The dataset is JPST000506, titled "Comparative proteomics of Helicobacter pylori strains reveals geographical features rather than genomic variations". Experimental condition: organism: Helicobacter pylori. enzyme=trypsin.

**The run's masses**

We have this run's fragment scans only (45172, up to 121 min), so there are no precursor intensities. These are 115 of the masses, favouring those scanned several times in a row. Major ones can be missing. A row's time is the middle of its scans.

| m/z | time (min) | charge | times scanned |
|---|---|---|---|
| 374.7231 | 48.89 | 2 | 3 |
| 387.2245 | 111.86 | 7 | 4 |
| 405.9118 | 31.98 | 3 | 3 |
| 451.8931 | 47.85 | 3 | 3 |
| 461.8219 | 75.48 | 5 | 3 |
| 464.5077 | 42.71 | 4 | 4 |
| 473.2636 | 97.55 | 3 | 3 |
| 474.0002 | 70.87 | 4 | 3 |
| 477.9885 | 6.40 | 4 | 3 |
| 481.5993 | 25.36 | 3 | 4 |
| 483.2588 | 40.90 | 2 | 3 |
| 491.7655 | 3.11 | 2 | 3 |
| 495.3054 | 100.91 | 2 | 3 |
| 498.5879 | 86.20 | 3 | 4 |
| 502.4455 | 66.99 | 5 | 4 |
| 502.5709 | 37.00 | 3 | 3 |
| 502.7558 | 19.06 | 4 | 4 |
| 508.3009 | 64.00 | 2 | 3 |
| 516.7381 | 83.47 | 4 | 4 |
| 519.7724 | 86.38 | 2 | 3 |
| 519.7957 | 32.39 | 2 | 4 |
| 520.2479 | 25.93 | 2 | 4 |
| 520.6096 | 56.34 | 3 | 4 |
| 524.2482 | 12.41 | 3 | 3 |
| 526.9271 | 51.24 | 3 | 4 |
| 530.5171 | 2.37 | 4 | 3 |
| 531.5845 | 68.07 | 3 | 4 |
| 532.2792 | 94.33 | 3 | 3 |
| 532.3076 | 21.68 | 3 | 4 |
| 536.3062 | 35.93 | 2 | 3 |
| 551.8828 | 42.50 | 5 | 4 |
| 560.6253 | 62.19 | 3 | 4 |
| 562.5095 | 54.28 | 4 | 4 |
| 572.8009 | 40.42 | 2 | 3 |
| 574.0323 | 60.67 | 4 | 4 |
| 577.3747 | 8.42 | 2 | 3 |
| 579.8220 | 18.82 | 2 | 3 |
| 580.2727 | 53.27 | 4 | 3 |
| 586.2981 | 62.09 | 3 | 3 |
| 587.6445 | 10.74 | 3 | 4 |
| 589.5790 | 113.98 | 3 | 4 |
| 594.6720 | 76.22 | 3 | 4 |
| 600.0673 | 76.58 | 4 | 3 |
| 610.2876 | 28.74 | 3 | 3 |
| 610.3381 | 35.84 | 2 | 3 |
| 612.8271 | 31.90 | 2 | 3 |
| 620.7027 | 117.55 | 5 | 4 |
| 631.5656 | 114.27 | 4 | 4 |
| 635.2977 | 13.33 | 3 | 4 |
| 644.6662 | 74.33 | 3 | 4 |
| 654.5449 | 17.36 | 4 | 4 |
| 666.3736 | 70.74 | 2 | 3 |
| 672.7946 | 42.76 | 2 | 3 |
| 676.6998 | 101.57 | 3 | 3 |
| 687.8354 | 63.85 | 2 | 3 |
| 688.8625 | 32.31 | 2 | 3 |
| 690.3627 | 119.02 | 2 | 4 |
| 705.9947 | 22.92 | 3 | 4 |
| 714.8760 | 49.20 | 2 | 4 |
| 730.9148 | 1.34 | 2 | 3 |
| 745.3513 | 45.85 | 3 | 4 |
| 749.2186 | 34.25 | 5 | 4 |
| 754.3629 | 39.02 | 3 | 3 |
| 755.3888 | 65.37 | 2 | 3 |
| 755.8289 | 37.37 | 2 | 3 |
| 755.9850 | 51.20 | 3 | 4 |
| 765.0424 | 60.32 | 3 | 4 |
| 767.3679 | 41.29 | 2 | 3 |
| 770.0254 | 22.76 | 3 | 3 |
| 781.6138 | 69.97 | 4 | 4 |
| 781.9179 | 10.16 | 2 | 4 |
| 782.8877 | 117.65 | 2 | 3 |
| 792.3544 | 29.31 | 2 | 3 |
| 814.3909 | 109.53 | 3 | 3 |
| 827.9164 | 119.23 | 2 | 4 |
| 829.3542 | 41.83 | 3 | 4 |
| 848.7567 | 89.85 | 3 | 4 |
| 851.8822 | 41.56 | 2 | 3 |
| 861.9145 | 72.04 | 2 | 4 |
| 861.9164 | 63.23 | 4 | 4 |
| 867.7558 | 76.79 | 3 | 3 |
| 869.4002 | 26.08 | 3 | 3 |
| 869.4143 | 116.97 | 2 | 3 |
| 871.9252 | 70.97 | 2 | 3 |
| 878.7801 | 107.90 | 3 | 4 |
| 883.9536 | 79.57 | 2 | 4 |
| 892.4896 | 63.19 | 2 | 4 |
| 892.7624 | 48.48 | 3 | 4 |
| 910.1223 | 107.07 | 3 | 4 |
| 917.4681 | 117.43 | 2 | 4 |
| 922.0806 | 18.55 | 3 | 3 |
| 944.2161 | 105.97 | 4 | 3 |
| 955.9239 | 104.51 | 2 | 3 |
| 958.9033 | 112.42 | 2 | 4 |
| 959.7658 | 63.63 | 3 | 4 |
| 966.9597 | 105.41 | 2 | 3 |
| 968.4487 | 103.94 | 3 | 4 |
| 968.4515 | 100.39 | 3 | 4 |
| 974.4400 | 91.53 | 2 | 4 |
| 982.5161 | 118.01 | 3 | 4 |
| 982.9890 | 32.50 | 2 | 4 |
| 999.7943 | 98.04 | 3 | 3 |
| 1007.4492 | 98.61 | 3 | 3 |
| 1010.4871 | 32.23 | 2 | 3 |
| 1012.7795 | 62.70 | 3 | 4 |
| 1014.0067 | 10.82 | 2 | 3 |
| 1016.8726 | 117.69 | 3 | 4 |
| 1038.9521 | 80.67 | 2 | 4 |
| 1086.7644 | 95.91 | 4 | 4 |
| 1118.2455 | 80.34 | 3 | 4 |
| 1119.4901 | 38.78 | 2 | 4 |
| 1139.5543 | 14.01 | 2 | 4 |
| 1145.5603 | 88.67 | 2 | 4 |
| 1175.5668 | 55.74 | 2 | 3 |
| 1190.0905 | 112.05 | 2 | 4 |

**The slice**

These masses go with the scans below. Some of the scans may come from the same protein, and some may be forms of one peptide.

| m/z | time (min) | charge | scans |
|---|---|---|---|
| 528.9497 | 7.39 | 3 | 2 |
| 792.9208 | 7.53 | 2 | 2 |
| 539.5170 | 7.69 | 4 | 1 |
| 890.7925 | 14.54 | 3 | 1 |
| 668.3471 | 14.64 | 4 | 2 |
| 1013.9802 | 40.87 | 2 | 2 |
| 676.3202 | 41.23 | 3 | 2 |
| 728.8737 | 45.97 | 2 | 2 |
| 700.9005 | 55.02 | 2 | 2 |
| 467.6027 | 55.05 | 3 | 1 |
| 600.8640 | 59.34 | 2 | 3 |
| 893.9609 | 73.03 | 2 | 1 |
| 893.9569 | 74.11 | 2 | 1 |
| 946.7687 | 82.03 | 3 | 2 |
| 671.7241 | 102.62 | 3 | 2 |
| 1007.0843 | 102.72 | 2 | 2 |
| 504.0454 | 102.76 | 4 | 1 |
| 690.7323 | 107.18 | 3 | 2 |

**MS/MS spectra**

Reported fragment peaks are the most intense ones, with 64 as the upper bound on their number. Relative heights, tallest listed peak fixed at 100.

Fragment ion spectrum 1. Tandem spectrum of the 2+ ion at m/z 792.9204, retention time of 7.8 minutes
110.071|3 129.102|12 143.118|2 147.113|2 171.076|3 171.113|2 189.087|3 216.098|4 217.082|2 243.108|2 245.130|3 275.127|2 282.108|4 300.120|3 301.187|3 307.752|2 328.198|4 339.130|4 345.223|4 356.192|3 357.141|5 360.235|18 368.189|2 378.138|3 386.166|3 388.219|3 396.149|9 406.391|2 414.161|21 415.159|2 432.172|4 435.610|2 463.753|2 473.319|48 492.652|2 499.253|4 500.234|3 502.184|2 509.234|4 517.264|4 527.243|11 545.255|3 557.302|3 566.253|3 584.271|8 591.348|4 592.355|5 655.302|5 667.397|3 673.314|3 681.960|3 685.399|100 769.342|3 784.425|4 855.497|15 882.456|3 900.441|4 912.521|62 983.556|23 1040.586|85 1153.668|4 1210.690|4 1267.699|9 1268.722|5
ID: ESTGGLGAGGIPDIGRK
Probability correct: 99%
Source protein: Cell division protein FtsZ (ftsZ, A0A1Q2RL55)
Labelled peaks:
147.11  y1
360.24  y3
473.32  y4
685.40  y6
855.50  y8
912.52  y9
983.56  y10
1040.59  y11
1153.67  y12
1210.69  y13
1267.70  y14
217.08  b2
432.17  b5
545.26  b6
673.31  b8
900.44  b11
129.10  y1-H2O
300.12  b3-H2O
357.14  b4-H2O
414.16  b5-H2O
527.24  b6-H2O
584.27  b7-H2O
655.30  b8-H2O
769.34  b10-H2O
189.09  a2
517.26  a6
143.12  GL-CO internal
171.11  GL internal
216.10  TGG internal
243.11  GAGG internal

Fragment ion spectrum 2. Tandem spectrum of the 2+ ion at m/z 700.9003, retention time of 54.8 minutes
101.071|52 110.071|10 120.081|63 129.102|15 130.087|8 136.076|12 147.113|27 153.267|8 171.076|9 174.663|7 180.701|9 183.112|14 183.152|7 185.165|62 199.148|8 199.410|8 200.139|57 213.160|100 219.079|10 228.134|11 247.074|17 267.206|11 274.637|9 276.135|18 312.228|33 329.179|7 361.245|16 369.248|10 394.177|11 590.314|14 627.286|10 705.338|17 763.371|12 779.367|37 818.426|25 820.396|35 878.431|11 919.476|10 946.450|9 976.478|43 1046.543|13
ID: IVVIGVGGGGSNMIK
Probability correct: 99%
Source protein: Cell division protein FtsZ (ftsZ, A0A1Q2RL55)
Labelled peaks:
147.11  y1
763.37  y8
820.40  y9
976.48  y11
213.16  b2
312.23  b3
129.10  y1-H2O
130.09  y1-NH3
185.17  a2
369.25  VVIG internal

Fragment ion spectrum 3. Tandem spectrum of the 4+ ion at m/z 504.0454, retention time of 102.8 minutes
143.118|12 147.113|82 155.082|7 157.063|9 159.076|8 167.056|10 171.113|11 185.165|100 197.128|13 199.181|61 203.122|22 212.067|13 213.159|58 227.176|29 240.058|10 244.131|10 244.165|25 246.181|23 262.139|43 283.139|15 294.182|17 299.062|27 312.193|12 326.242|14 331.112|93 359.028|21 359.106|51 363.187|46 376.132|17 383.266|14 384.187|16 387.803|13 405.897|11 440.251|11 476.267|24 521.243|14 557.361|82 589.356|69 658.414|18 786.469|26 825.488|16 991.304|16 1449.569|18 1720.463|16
ID: LVIISTGLGGGTGTGATPTIVK
Probability correct: 90%
Source protein: Cell division protein FtsZ (ftsZ, A0A1Q2RL55)
Labelled peaks:
147.11  y1
246.18  y2
557.36  y5
658.41  y6
786.47  y8
213.16  b2
326.24  b3
185.17  a2
294.18  PTI-H2O internal
312.19  PTI internal

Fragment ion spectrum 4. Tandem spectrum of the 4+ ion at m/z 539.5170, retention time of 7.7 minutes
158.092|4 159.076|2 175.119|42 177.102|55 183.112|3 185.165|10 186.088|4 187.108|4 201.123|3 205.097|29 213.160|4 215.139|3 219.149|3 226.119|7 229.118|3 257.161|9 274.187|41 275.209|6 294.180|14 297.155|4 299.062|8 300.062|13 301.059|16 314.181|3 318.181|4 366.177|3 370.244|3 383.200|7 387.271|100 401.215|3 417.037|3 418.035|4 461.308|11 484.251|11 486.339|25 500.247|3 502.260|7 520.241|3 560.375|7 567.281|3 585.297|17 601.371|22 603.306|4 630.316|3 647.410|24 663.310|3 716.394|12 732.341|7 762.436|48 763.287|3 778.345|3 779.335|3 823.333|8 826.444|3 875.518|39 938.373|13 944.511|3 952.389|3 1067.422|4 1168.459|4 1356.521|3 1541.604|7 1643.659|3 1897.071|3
ID: KNASTTEC(cam)YREVDDVLVR
Probability correct: 99%
Source protein: Cell division protein FtsZ (ftsZ, A0A1Q2RL55)
Labelled peaks:
175.12  y1
274.19  y2
387.27  y3
486.34  y4
601.37  y5
716.39  y6
944.51  y8
314.18  b3
401.22  b4
502.26  b5
603.31  b6
732.34  b7
158.09  y1-NH3
257.16  y2-NH3
370.24  y3-NH3
226.12  b2-NH3
297.16  b3-NH3
383.20  b4-H2O
484.25  b5-H2O
585.30  b6-H2O
159.08  AS internal
185.17  VL-CO internal
186.09  NA internal
201.12  EV-CO internal
213.16  VL internal
229.12  EV internal
500.25  REVD internal
Probable second peptide in the scan: GFLDSVSVKK, charge 2, m/z 540.31; its peaks: b2 205.10, y2 275.21, b3 318.18, y4 461.31, b5 520.24, y5 560.38, y6 647.41, y7 762.44, y8 875.52

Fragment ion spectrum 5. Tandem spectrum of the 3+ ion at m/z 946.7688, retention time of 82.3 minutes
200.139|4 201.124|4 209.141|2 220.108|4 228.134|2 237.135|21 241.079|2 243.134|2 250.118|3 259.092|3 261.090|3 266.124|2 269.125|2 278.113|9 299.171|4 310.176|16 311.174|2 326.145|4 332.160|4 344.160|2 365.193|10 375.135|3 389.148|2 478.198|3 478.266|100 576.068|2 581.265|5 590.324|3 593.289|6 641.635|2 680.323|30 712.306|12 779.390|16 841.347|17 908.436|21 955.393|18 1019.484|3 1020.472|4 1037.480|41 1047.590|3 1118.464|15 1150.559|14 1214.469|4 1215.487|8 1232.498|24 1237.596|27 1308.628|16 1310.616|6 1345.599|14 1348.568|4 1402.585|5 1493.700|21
ID: VHQSEMENYNIGQASIEEVSDPAYK
Probability correct: 99%
Source protein: Cell division protein FtsZ (ftsZ, A0A1Q2RL55)
Labelled peaks:
310.18  y2
478.27  y4
593.29  y5
680.32  y6
779.39  y7
908.44  y8
1037.48  y9
1150.56  y10
1237.60  y11
1308.63  y12
1493.70  y14
237.14  b2
365.19  b3
581.27  b5
712.31  b6
841.35  b7
955.39  b8
478.20  b8 2+
1118.46  b9
1232.50  b10
1345.60  b11
1402.59  b12
1214.47  b10-H2O
1215.49  b10-NH3
209.14  a2
200.14  NI-CO internal
201.12  SI internal
228.13  NI internal
241.08  EE-H2O internal
243.13  IE internal
250.12  NY-CO internal
259.09  EE internal
261.09  EM internal
266.12  HQ internal
278.11  NY internal
299.17  IGQ internal
332.16  PAY internal
375.14  MEN internal

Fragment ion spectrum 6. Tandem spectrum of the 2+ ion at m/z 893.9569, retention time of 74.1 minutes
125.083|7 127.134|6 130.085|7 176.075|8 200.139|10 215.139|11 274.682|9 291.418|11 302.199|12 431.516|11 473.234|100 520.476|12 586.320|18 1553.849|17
ID: ELEQSSDSILVIPNDK
Probability correct: 60%
Source protein: Cell division protein FtsZ (ftsZ, A0A1Q2RL55), if the peptide is right
Labelled peaks:
473.23  y4
586.32  y5
130.09  y1-NH3
215.14  a2

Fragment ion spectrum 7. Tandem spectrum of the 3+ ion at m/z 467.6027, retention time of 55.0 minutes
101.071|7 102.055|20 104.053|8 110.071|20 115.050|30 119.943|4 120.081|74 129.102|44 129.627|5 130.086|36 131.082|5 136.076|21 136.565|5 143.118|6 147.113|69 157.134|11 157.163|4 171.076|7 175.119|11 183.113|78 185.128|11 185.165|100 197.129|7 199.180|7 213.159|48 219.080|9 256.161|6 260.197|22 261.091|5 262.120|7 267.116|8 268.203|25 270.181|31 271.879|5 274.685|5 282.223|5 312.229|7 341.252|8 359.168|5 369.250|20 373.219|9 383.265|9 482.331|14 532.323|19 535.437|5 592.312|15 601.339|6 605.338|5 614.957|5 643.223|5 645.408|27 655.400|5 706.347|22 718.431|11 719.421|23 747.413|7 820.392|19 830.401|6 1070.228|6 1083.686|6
Same neutral mass as scan 2, in a different charge state and at about the same time. Recurring here: that scan's b2, b3, y1 and y9.
ID: IVVIGVGGGGSNMIK
Probability correct: 99%
Source protein: Cell division protein FtsZ (ftsZ, A0A1Q2RL55)
Labelled peaks:
147.11  y1
260.20  y2
592.31  y5
706.35  y7
820.39  y9
213.16  b2
312.23  b3
482.33  b5
129.10  y1-H2O
130.09  y1-NH3
185.17  a2
270.18  VIG internal
369.25  VVIG internal
104.05  immonium M

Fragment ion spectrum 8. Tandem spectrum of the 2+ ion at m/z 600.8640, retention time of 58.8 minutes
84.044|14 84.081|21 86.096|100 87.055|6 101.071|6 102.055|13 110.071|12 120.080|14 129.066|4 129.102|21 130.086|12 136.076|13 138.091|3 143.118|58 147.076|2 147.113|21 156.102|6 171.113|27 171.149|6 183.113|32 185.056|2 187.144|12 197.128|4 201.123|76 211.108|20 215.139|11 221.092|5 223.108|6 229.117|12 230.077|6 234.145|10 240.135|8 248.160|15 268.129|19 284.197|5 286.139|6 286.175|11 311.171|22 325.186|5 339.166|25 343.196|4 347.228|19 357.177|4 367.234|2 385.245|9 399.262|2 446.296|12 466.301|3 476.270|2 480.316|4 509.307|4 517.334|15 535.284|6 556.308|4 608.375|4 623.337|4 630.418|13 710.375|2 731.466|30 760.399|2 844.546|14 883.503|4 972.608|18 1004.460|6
ID: EVGALTIAVVTK
Probability correct: 99%
Source protein: Cell division protein FtsZ (ftsZ, A0A1Q2RL55)
Labelled peaks:
147.11  y1
248.16  y2
347.23  y3
446.30  y4
517.33  y5
630.42  y6
731.47  y7
844.55  y8
972.61  y10
229.12  b2
286.14  b3
357.18  b4
129.10  y1-H2O
130.09  y1-NH3
211.11  b2-H2O
268.13  b3-H2O
339.17  b4-H2O
102.06  a1
201.12  a2
101.07  GA-CO internal
129.07  GA internal
143.12  AV-CO internal
171.11  AV internal
187.14  LT-CO internal
197.13  LT-H2O internal
215.14  LT internal
284.20  IAV internal
286.18  ALT internal
343.20  GALT internal
385.25  TIAV internal
399.26  ALTI internal
84.04  immonium E-H2O
84.08  immonium K-NH3
86.10  immonium L/I

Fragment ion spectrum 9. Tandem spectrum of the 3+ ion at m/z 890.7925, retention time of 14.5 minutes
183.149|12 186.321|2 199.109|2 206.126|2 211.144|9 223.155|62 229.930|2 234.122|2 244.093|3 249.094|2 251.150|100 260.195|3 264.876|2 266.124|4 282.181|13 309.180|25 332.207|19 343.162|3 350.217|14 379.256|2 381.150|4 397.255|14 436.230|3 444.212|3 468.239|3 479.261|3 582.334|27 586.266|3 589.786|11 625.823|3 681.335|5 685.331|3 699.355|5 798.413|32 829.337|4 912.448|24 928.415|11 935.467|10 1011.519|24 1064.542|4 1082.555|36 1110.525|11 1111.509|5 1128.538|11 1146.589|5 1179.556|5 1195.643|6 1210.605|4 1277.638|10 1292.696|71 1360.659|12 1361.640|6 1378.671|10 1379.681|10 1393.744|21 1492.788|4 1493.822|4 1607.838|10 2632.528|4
ID: HLVEYGVHQDVTPIAVNTDGQHLK
Probability correct: 99%
Source protein: Cell division protein FtsZ (ftsZ, A0A1Q2RL55)
Labelled peaks:
260.20  y2
397.26  y3
582.33  y5
912.45  y8
1011.52  y9
1082.56  y10
1195.64  y11
1292.70  y12
1393.74  y13
1607.84  y15
1210.61  y22 2+
251.15  b2
350.22  b3
479.26  b4
798.41  b7
935.47  b8
468.24  b8 2+
589.79  b10 2+
1277.64  b11
1378.67  b12
1064.54  y10-H2O
332.21  b3-H2O
681.34  b6-H2O
1360.66  b12-H2O
1361.64  b12-NH3
1128.54  b21-H2O 2+
223.16  a2
183.15  PI-CO internal
199.11  TP internal
211.14  PI internal
244.09  QD internal
266.12  HQ internal
282.18  PIA internal
343.16  QDV internal
381.15  HQD internal
436.23  GQHL internal
1379.68  b12 isotope

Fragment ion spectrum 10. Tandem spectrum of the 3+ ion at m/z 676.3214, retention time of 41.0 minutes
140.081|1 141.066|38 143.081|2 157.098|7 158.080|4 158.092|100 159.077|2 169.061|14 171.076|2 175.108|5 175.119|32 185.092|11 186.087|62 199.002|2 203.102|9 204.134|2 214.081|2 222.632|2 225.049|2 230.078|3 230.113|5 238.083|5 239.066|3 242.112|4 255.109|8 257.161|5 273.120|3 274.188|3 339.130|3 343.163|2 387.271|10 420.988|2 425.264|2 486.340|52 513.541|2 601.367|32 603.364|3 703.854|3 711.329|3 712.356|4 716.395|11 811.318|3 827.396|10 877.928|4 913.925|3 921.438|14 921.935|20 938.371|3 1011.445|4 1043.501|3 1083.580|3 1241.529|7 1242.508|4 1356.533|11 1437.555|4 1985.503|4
Compared with scan 4, the neutral mass is about 128.10 Da lighter. The peaks in common include scan 4's y1, y2, y3, y4, y5 and y6. Moved by the same mass: that scan's b3 to 186.09 (b2 here), b4 to 273.12 (b3 here).
ID: NASTTEC(cam)YREVDDVLVR
Probability correct: 99%
Source protein: Cell division protein FtsZ (ftsZ, A0A1Q2RL55)
Labelled peaks:
175.12  y1
274.19  y2
387.27  y3
486.34  y4
601.37  y5
716.40  y6
712.36  y11 2+
827.40  y13 2+
877.93  y14 2+
921.44  y15 2+
186.09  b2
273.12  b3
257.16  y2-NH3
1083.58  y9-NH3
169.06  b2-NH3
255.11  b3-H2O
158.09  a2
141.07  AS-H2O internal
159.08  AS internal
175.11  TT-CO internal
185.09  TT-H2O internal
203.10  TT internal
921.94  y15 2+ isotope

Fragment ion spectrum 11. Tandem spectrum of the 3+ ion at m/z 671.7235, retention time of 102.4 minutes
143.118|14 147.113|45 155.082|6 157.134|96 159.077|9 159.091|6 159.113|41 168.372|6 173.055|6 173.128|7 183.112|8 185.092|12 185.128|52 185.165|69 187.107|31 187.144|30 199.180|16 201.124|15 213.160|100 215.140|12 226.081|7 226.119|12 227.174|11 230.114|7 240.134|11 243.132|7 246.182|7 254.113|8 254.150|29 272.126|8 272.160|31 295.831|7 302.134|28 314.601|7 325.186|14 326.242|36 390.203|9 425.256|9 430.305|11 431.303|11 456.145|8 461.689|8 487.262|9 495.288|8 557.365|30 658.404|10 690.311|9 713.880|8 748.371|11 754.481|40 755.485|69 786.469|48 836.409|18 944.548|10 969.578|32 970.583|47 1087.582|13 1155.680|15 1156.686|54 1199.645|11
Same neutral mass as scan 3, in a different charge state and at about the same time. Shared peaks include scan 3's b2, b3, y1, y2, y5, y6 and y8.
ID: LVIISTGLGGGTGTGATPTIVK
Probability correct: 90%
Source protein: Cell division protein FtsZ (ftsZ, A0A1Q2RL55)
Labelled peaks:
147.11  y1
246.18  y2
557.37  y5
658.40  y6
786.47  y8
944.55  y10
213.16  b2
326.24  b3
1199.65  y14-NH3
185.17  a2
230.11  TGA internal
254.15  TGL-H2O internal
272.16  TGL internal

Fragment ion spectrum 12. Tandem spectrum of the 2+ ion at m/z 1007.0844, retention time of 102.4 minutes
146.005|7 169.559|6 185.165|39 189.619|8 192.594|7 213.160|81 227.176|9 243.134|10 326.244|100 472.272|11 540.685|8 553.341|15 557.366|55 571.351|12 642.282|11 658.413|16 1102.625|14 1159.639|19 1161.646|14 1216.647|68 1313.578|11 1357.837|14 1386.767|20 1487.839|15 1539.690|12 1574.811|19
The same neutral mass as scan 3, in a different charge state and at about the same time. Shared peaks include scan 3's b2, b3, y5 and y6.
ID: LVIISTGLGGGTGTGATPTIVK
Probability correct: 90%
Source protein: Cell division protein FtsZ (ftsZ, A0A1Q2RL55)
Labelled peaks:
557.37  y5
658.41  y6
1102.63  y12
1159.64  y13
1216.65  y14
1386.77  y16
1574.81  y18
213.16  b2
326.24  b3
185.17  a2
227.18  II internal

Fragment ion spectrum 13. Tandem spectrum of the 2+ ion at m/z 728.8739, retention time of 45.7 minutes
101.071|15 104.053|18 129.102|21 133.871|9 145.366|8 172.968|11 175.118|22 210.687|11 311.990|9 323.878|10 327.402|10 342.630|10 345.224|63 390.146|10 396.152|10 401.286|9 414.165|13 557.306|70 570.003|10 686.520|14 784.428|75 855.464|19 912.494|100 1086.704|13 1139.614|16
Compared with scan 1, this peptide measures about 128.09 Da lighter. Moved by the same mass: scan 1's y4 to 345.22 (y3 here), y6 to 557.31 (y5 here), y9 to 784.43 (y8 here), y10 to 855.46 (y9 here), y11 to 912.49 (y10 here).
ID: ESTGGLGAGGIPDIGR
Probability correct: 90%
Source protein: Cell division protein FtsZ (ftsZ, A0A1Q2RL55)
Labelled peaks:
175.12  y1
345.22  y3
557.31  y5
784.43  y8
855.46  y9
912.49  y10
1139.61  y13
414.17  b5-H2O

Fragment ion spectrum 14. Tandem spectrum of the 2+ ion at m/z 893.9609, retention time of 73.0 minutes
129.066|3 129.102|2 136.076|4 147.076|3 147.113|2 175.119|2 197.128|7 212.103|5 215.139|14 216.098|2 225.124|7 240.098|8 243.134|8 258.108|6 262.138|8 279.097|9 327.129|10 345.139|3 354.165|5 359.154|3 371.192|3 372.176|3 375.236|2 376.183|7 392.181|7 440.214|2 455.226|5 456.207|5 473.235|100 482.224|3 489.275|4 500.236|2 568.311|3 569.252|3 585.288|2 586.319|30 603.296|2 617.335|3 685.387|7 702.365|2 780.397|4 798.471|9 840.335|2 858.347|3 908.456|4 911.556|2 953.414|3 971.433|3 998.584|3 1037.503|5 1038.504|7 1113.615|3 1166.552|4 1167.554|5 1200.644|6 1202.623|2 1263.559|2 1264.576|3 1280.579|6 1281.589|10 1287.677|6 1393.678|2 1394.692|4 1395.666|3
ID: ELEQSSDSILVIPNDK
Probability correct: 99%
Source protein: Cell division protein FtsZ (ftsZ, A0A1Q2RL55)
Labelled peaks:
147.11  y1
262.14  y2
376.18  y3
473.24  y4
586.32  y5
685.39  y6
798.47  y7
911.56  y8
998.58  y9
1113.62  y10
1200.64  y11
1287.68  y12
243.13  b2
372.18  b3
500.24  b4
129.10  y1-H2O
359.15  y3-NH3
455.23  y4-H2O
456.21  y4-NH3
568.31  y5-H2O
225.12  b2-H2O
354.17  b3-H2O
482.22  b4-H2O
569.25  b5-H2O
858.35  b8-H2O
971.43  b9-H2O
1394.69  b13-NH3
215.14  a2
212.10  PN internal
216.10  QS internal
240.10  EQ-H2O internal
258.11  EQ internal
327.13  PND internal
345.14  EQS internal
371.19  LEQ internal
440.21  IPND internal
Probable second peptide in the scan: YDILNEEQYQNISR, charge 2, m/z 892.93; its peaks: y1 175.12, b2 279.10, y3 375.24, b3 392.18, y4 489.28, y5 617.34, y6 780.40, y7 908.46, y8 1037.50, y10 1280.58, y11 1393.68

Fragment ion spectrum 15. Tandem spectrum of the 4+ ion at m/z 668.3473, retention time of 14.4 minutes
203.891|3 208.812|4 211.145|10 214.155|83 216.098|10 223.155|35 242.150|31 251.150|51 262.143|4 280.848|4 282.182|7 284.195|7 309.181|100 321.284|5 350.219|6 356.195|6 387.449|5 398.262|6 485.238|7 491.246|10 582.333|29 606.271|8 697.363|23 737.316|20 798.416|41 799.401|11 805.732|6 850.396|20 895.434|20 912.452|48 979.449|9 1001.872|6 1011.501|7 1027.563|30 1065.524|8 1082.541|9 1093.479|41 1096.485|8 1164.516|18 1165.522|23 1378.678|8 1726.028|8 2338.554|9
Same neutral mass as scan 9, in a different charge state and at about the same time. Recurring here: scan 9's b2, b3, b7, b12, y5 and y8.
ID: HLVEYGVHQDVTPIAVNTDGQHLK
Probability correct: 90%
Source protein: Cell division protein FtsZ (ftsZ, A0A1Q2RL55)
Labelled peaks:
582.33  y5
697.36  y6
912.45  y8
251.15  b2
350.22  b3
798.42  b7
1378.68  b12
895.43  y8-NH3
1065.52  y10-NH3
223.16  a2
282.18  PIA internal
284.20  IAV internal

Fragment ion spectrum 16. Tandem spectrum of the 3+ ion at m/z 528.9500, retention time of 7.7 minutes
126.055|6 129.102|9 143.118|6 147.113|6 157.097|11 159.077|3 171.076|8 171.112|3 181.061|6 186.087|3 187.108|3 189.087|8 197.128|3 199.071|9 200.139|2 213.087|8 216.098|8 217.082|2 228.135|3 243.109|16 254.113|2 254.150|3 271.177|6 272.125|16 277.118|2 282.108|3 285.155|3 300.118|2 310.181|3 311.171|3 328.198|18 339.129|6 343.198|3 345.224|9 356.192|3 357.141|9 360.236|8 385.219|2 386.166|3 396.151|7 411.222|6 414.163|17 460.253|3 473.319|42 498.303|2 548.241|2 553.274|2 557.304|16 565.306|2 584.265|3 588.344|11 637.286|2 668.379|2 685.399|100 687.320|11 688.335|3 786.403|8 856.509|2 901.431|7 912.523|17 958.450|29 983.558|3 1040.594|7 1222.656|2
Same neutral mass as scan 1, at another charge and at about the same time. Shared peaks include that scan's b2, y1, y3, y4, y6, y9, y10 and y11.
ID: ESTGGLGAGGIPDIGRK
Probability correct: 99%
Source protein: Cell division protein FtsZ (ftsZ, A0A1Q2RL55)
Labelled peaks:
147.11  y1
360.24  y3
473.32  y4
588.34  y5
685.40  y6
343.20  y6 2+
912.52  y9
983.56  y10
1040.59  y11
217.08  b2
129.10  y1-H2O
668.38  y6-NH3
199.07  b2-H2O
300.12  b3-H2O
357.14  b4-H2O
414.16  b5-H2O
584.27  b7-H2O
189.09  a2
143.12  GL-CO internal
159.08  TG internal
171.11  GL internal
186.09  GAG internal
213.09  PD internal
216.10  TGG internal
228.14  GGL internal
243.11  GAGG internal
285.16  GGLG internal

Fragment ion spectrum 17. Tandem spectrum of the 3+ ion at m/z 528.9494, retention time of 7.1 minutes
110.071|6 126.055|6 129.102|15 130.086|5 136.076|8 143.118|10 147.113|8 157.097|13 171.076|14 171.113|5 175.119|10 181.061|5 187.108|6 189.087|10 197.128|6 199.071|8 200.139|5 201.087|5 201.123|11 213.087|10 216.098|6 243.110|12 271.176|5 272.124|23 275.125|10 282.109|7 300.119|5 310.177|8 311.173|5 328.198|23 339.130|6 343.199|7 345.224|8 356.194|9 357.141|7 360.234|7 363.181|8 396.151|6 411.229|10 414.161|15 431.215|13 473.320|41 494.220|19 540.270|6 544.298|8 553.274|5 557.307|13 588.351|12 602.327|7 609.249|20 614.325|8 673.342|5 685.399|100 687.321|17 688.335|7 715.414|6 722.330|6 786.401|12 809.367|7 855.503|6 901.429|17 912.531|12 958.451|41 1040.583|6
The same neutral mass as scan 1, in a different charge state. Recurring here: that scan's y1, y3, y4, y6, y8, y9 and y11.
ID: ESTGGLGAGGIPDIGRK
Probability correct: 99%
Source protein: Cell division protein FtsZ (ftsZ, A0A1Q2RL55)
Labelled peaks:
147.11  y1
360.23  y3
473.32  y4
588.35  y5
685.40  y6
343.20  y6 2+
855.50  y8
912.53  y9
1040.58  y11
129.10  y1-H2O
130.09  y1-NH3
199.07  b2-H2O
300.12  b3-H2O
357.14  b4-H2O
414.16  b5-H2O
189.09  a2
216.10  TGG internal
243.11  GAGG internal
Probable second peptide in the scan: HHGVIETSLDMGMR, charge 3, m/z 528.25; its peaks: y1 175.12, b2 275.13, y3 363.18, b4 431.22, y4 494.22, b5 544.30, y5 609.25, b6 673.34, y6 722.33, y7 809.37

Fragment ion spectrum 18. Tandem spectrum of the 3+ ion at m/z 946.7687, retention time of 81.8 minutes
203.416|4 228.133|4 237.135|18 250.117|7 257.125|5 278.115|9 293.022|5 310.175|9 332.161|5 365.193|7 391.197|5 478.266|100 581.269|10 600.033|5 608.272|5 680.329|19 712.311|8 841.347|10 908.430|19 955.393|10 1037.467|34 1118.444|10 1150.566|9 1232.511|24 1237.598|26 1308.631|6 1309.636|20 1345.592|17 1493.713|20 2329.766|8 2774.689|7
The same precursor as scan 5. Shared peaks include that scan's y4, y6, y8, y9, y10, y11, y12 and y14.
ID: VHQSEMENYNIGQASIEEVSDPAYK
Probability correct: 99%
Source protein: Cell division protein FtsZ (ftsZ, A0A1Q2RL55)
Labelled peaks:
310.18  y2
478.27  y4
680.33  y6
908.43  y8
1037.47  y9
1150.57  y10
1237.60  y11
1308.63  y12
1493.71  y14
237.14  b2
365.19  b3
581.27  b5
712.31  b6
841.35  b7
955.39  b8
1118.44  b9
1232.51  b10
1345.59  b11
228.13  NI internal
250.12  NY-CO internal
257.13  GQA internal
278.12  NY internal
332.16  PAY internal
391.20  YNI internal

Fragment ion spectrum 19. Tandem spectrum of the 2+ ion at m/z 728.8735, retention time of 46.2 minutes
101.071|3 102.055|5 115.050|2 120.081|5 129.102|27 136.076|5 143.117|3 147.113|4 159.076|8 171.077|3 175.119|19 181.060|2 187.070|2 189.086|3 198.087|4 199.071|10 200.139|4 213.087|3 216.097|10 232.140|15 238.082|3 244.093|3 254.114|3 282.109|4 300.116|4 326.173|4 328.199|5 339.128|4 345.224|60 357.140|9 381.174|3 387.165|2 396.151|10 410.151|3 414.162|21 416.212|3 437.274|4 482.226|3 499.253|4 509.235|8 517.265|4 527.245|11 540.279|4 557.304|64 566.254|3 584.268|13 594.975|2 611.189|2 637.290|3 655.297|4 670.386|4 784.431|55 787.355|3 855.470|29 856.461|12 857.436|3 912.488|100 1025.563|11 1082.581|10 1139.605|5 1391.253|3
Same precursor as scan 13. Recurring here: scan 13's y1, y3, y5, y8, y9, y10 and y13.
ID: ESTGGLGAGGIPDIGR
Probability correct: 99%
Source protein: Cell division protein FtsZ (ftsZ, A0A1Q2RL55)
Labelled peaks:
175.12  y1
232.14  y2
345.22  y3
557.30  y5
670.39  y6
784.43  y8
855.47  y9
912.49  y10
1025.56  y11
1082.58  y12
1139.61  y13
787.36  b10
328.20  y3-NH3
540.28  y5-NH3
199.07  b2-H2O
300.12  b3-H2O
357.14  b4-H2O
414.16  b5-H2O
527.25  b6-H2O
584.27  b7-H2O
655.30  b8-H2O
102.06  a1
189.09  a2
115.05  GG internal
159.08  TG internal
198.09  TGG-H2O internal
213.09  PD internal
216.10  TGG internal
326.17  IPD internal

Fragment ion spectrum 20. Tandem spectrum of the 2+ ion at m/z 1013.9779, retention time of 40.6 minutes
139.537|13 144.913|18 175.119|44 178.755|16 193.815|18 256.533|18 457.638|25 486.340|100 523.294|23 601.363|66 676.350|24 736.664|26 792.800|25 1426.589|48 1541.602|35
The same neutral mass as scan 10, at another charge and at about the same time. Shared peaks include that scan's y1, y4 and y5.
ID: NASTTEC(cam)YREVDDVLVR
Probability correct: 60%
Source protein: Cell division protein FtsZ (ftsZ, A0A1Q2RL55), if the peptide is right
Labelled peaks:
175.12  y1
486.34  y4
601.36  y5
1426.59  b12
1541.60  b13

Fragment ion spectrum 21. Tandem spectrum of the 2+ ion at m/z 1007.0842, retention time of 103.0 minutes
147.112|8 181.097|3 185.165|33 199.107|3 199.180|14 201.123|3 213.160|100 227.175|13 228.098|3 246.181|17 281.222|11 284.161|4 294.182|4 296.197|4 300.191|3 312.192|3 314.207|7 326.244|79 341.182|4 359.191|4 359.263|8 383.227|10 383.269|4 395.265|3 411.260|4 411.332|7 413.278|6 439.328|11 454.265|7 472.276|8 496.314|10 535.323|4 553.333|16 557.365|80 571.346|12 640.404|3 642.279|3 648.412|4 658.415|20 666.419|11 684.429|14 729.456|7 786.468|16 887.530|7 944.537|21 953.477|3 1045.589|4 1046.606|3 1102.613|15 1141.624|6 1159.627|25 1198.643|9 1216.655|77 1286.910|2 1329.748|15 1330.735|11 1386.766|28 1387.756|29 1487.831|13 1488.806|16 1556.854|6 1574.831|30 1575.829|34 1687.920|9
The same precursor as scan 12. The peaks in common include that scan's b3, y5, y6, y12, y13, y14, y16 and y18.
ID: LVIISTGLGGGTGTGATPTIVK
Probability correct: 99%
Source protein: Cell division protein FtsZ (ftsZ, A0A1Q2RL55)
Labelled peaks:
147.11  y1
246.18  y2
359.26  y3
557.37  y5
658.42  y6
729.46  y7
786.47  y8
887.53  y9
944.54  y10
1045.59  y11
1102.61  y12
1159.63  y13
1216.66  y14
1329.75  y15
1386.77  y16
1487.83  y17
1574.83  y18
1687.92  y19
213.16  b2
326.24  b3
439.33  b4
684.43  b7
640.40  y6-H2O
1141.62  y13-H2O
1198.64  y14-H2O
1556.85  y18-H2O
666.42  b7-H2O
185.17  a2
411.33  a4
181.10  TP-H2O internal
199.11  TP internal
199.18  II-CO internal
201.12  IS internal
227.18  II internal
294.18  PTI-H2O internal
296.20  IIS-H2O internal
312.19  PTI internal
314.21  IIS internal
359.19  ISTG internal
411.26  PTIV internal
413.28  VIIS internal
1575.83  y18 isotope

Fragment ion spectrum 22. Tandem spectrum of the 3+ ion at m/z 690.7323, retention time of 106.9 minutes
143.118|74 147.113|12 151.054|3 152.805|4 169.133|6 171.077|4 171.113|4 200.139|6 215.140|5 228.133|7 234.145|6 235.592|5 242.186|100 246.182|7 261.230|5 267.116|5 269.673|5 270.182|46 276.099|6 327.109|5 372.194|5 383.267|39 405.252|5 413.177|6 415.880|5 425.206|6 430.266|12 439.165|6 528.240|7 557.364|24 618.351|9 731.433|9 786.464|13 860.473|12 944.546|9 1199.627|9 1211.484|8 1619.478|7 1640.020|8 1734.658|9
ID: (cam)-LVIISTGLGGGTGTGATPTIVK
Probability correct: 40%
Source protein: Cell division protein FtsZ (ftsZ, A0A1Q2RL55), if the peptide is right
Labelled peaks:
147.11  y1
246.18  y2
557.36  y5
786.46  y8
944.55  y10
171.11  b1
270.18  b2
383.27  b3
1199.63  y14-NH3
143.12  a1
242.19  a2
215.14  TI internal
228.13  GLG internal

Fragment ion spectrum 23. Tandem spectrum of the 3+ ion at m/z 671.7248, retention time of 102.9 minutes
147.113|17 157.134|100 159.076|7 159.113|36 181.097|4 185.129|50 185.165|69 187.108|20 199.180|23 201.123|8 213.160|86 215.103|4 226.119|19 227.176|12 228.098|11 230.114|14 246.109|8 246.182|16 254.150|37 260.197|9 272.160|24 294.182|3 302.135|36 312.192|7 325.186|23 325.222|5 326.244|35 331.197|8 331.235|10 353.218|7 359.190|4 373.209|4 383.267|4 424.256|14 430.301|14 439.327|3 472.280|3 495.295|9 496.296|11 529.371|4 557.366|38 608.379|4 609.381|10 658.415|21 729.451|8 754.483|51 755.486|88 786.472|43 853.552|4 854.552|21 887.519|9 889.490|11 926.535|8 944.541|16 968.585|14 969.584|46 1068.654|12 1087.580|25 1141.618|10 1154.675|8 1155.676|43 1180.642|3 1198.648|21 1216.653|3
Same neutral mass as scan 3, in a different charge state and at about the same time. The peaks in common include that scan's b2, b3, y1, y2, y5, y6 and y8.
ID: LVIISTGLGGGTGTGATPTIVK
Probability correct: 99%
Source protein: Cell division protein FtsZ (ftsZ, A0A1Q2RL55)
Labelled peaks:
147.11  y1
246.18  y2
557.37  y5
658.42  y6
729.45  y7
786.47  y8
887.52  y9
944.54  y10
1216.65  y14
213.16  b2
326.24  b3
439.33  b4
968.59  b11
926.54  y10-H2O
1141.62  y13-H2O
1198.65  y14-H2O
185.17  a2
228.10  STG-H2O internal
230.11  TGA internal
246.11  STG internal
254.15  TGL-H2O internal
272.16  TGL internal
294.18  PTI-H2O internal
312.19  PTI internal
359.19  ISTG internal

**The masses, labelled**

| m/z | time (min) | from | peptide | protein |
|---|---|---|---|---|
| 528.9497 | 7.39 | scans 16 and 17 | ESTGGLGAGGIPDIGRK | ftsZ |
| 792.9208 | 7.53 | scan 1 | ESTGGLGAGGIPDIGRK | ftsZ |
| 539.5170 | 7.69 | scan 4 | KNASTTEC(cam)YREVDDVLVR | ftsZ |
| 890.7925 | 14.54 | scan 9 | HLVEYGVHQDVTPIAVNTDGQHLK | ftsZ |
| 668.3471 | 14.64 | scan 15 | HLVEYGVHQDVTPIAVNTDGQHLK | ftsZ |
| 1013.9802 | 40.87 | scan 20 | NASTTEC(cam)YREVDDVLVR (uncertain) | ftsZ, if the peptide is right |
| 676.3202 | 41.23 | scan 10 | NASTTEC(cam)YREVDDVLVR | ftsZ |
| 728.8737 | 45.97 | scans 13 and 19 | ESTGGLGAGGIPDIGR | ftsZ |
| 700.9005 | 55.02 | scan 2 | IVVIGVGGGGSNMIK | ftsZ |
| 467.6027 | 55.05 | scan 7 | IVVIGVGGGGSNMIK | ftsZ |
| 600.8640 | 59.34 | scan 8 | EVGALTIAVVTK | ftsZ |
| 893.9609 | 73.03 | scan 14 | ELEQSSDSILVIPNDK | ftsZ |
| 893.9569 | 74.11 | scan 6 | ELEQSSDSILVIPNDK (uncertain) | ftsZ, if the peptide is right |
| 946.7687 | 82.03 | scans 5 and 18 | VHQSEMENYNIGQASIEEVSDPAYK | ftsZ |
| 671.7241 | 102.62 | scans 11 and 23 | LVIISTGLGGGTGTGATPTIVK | ftsZ |
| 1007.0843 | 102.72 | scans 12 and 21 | LVIISTGLGGGTGTGATPTIVK | ftsZ |
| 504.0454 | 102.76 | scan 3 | LVIISTGLGGGTGTGATPTIVK | ftsZ |
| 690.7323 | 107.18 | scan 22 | (cam)-LVIISTGLGGGTGTGATPTIVK (only a guess) | ftsZ, if the peptide is right |

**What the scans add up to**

- Scans 1, 2, 3, 4, 5, 7, 8, 9, 10, 11, 12, 13, 14, 15, 16, 17, 18, 19, 21 and 23: 10 peptides of Cell division protein FtsZ (ftsZ, A0A1Q2RL55). These scans cover residues 2-26, 30-68, 81-97, 115-136, 140-151, 170-185 and 192-209 of its 385 residues. Scans 6, 20 and 22 may belong here too.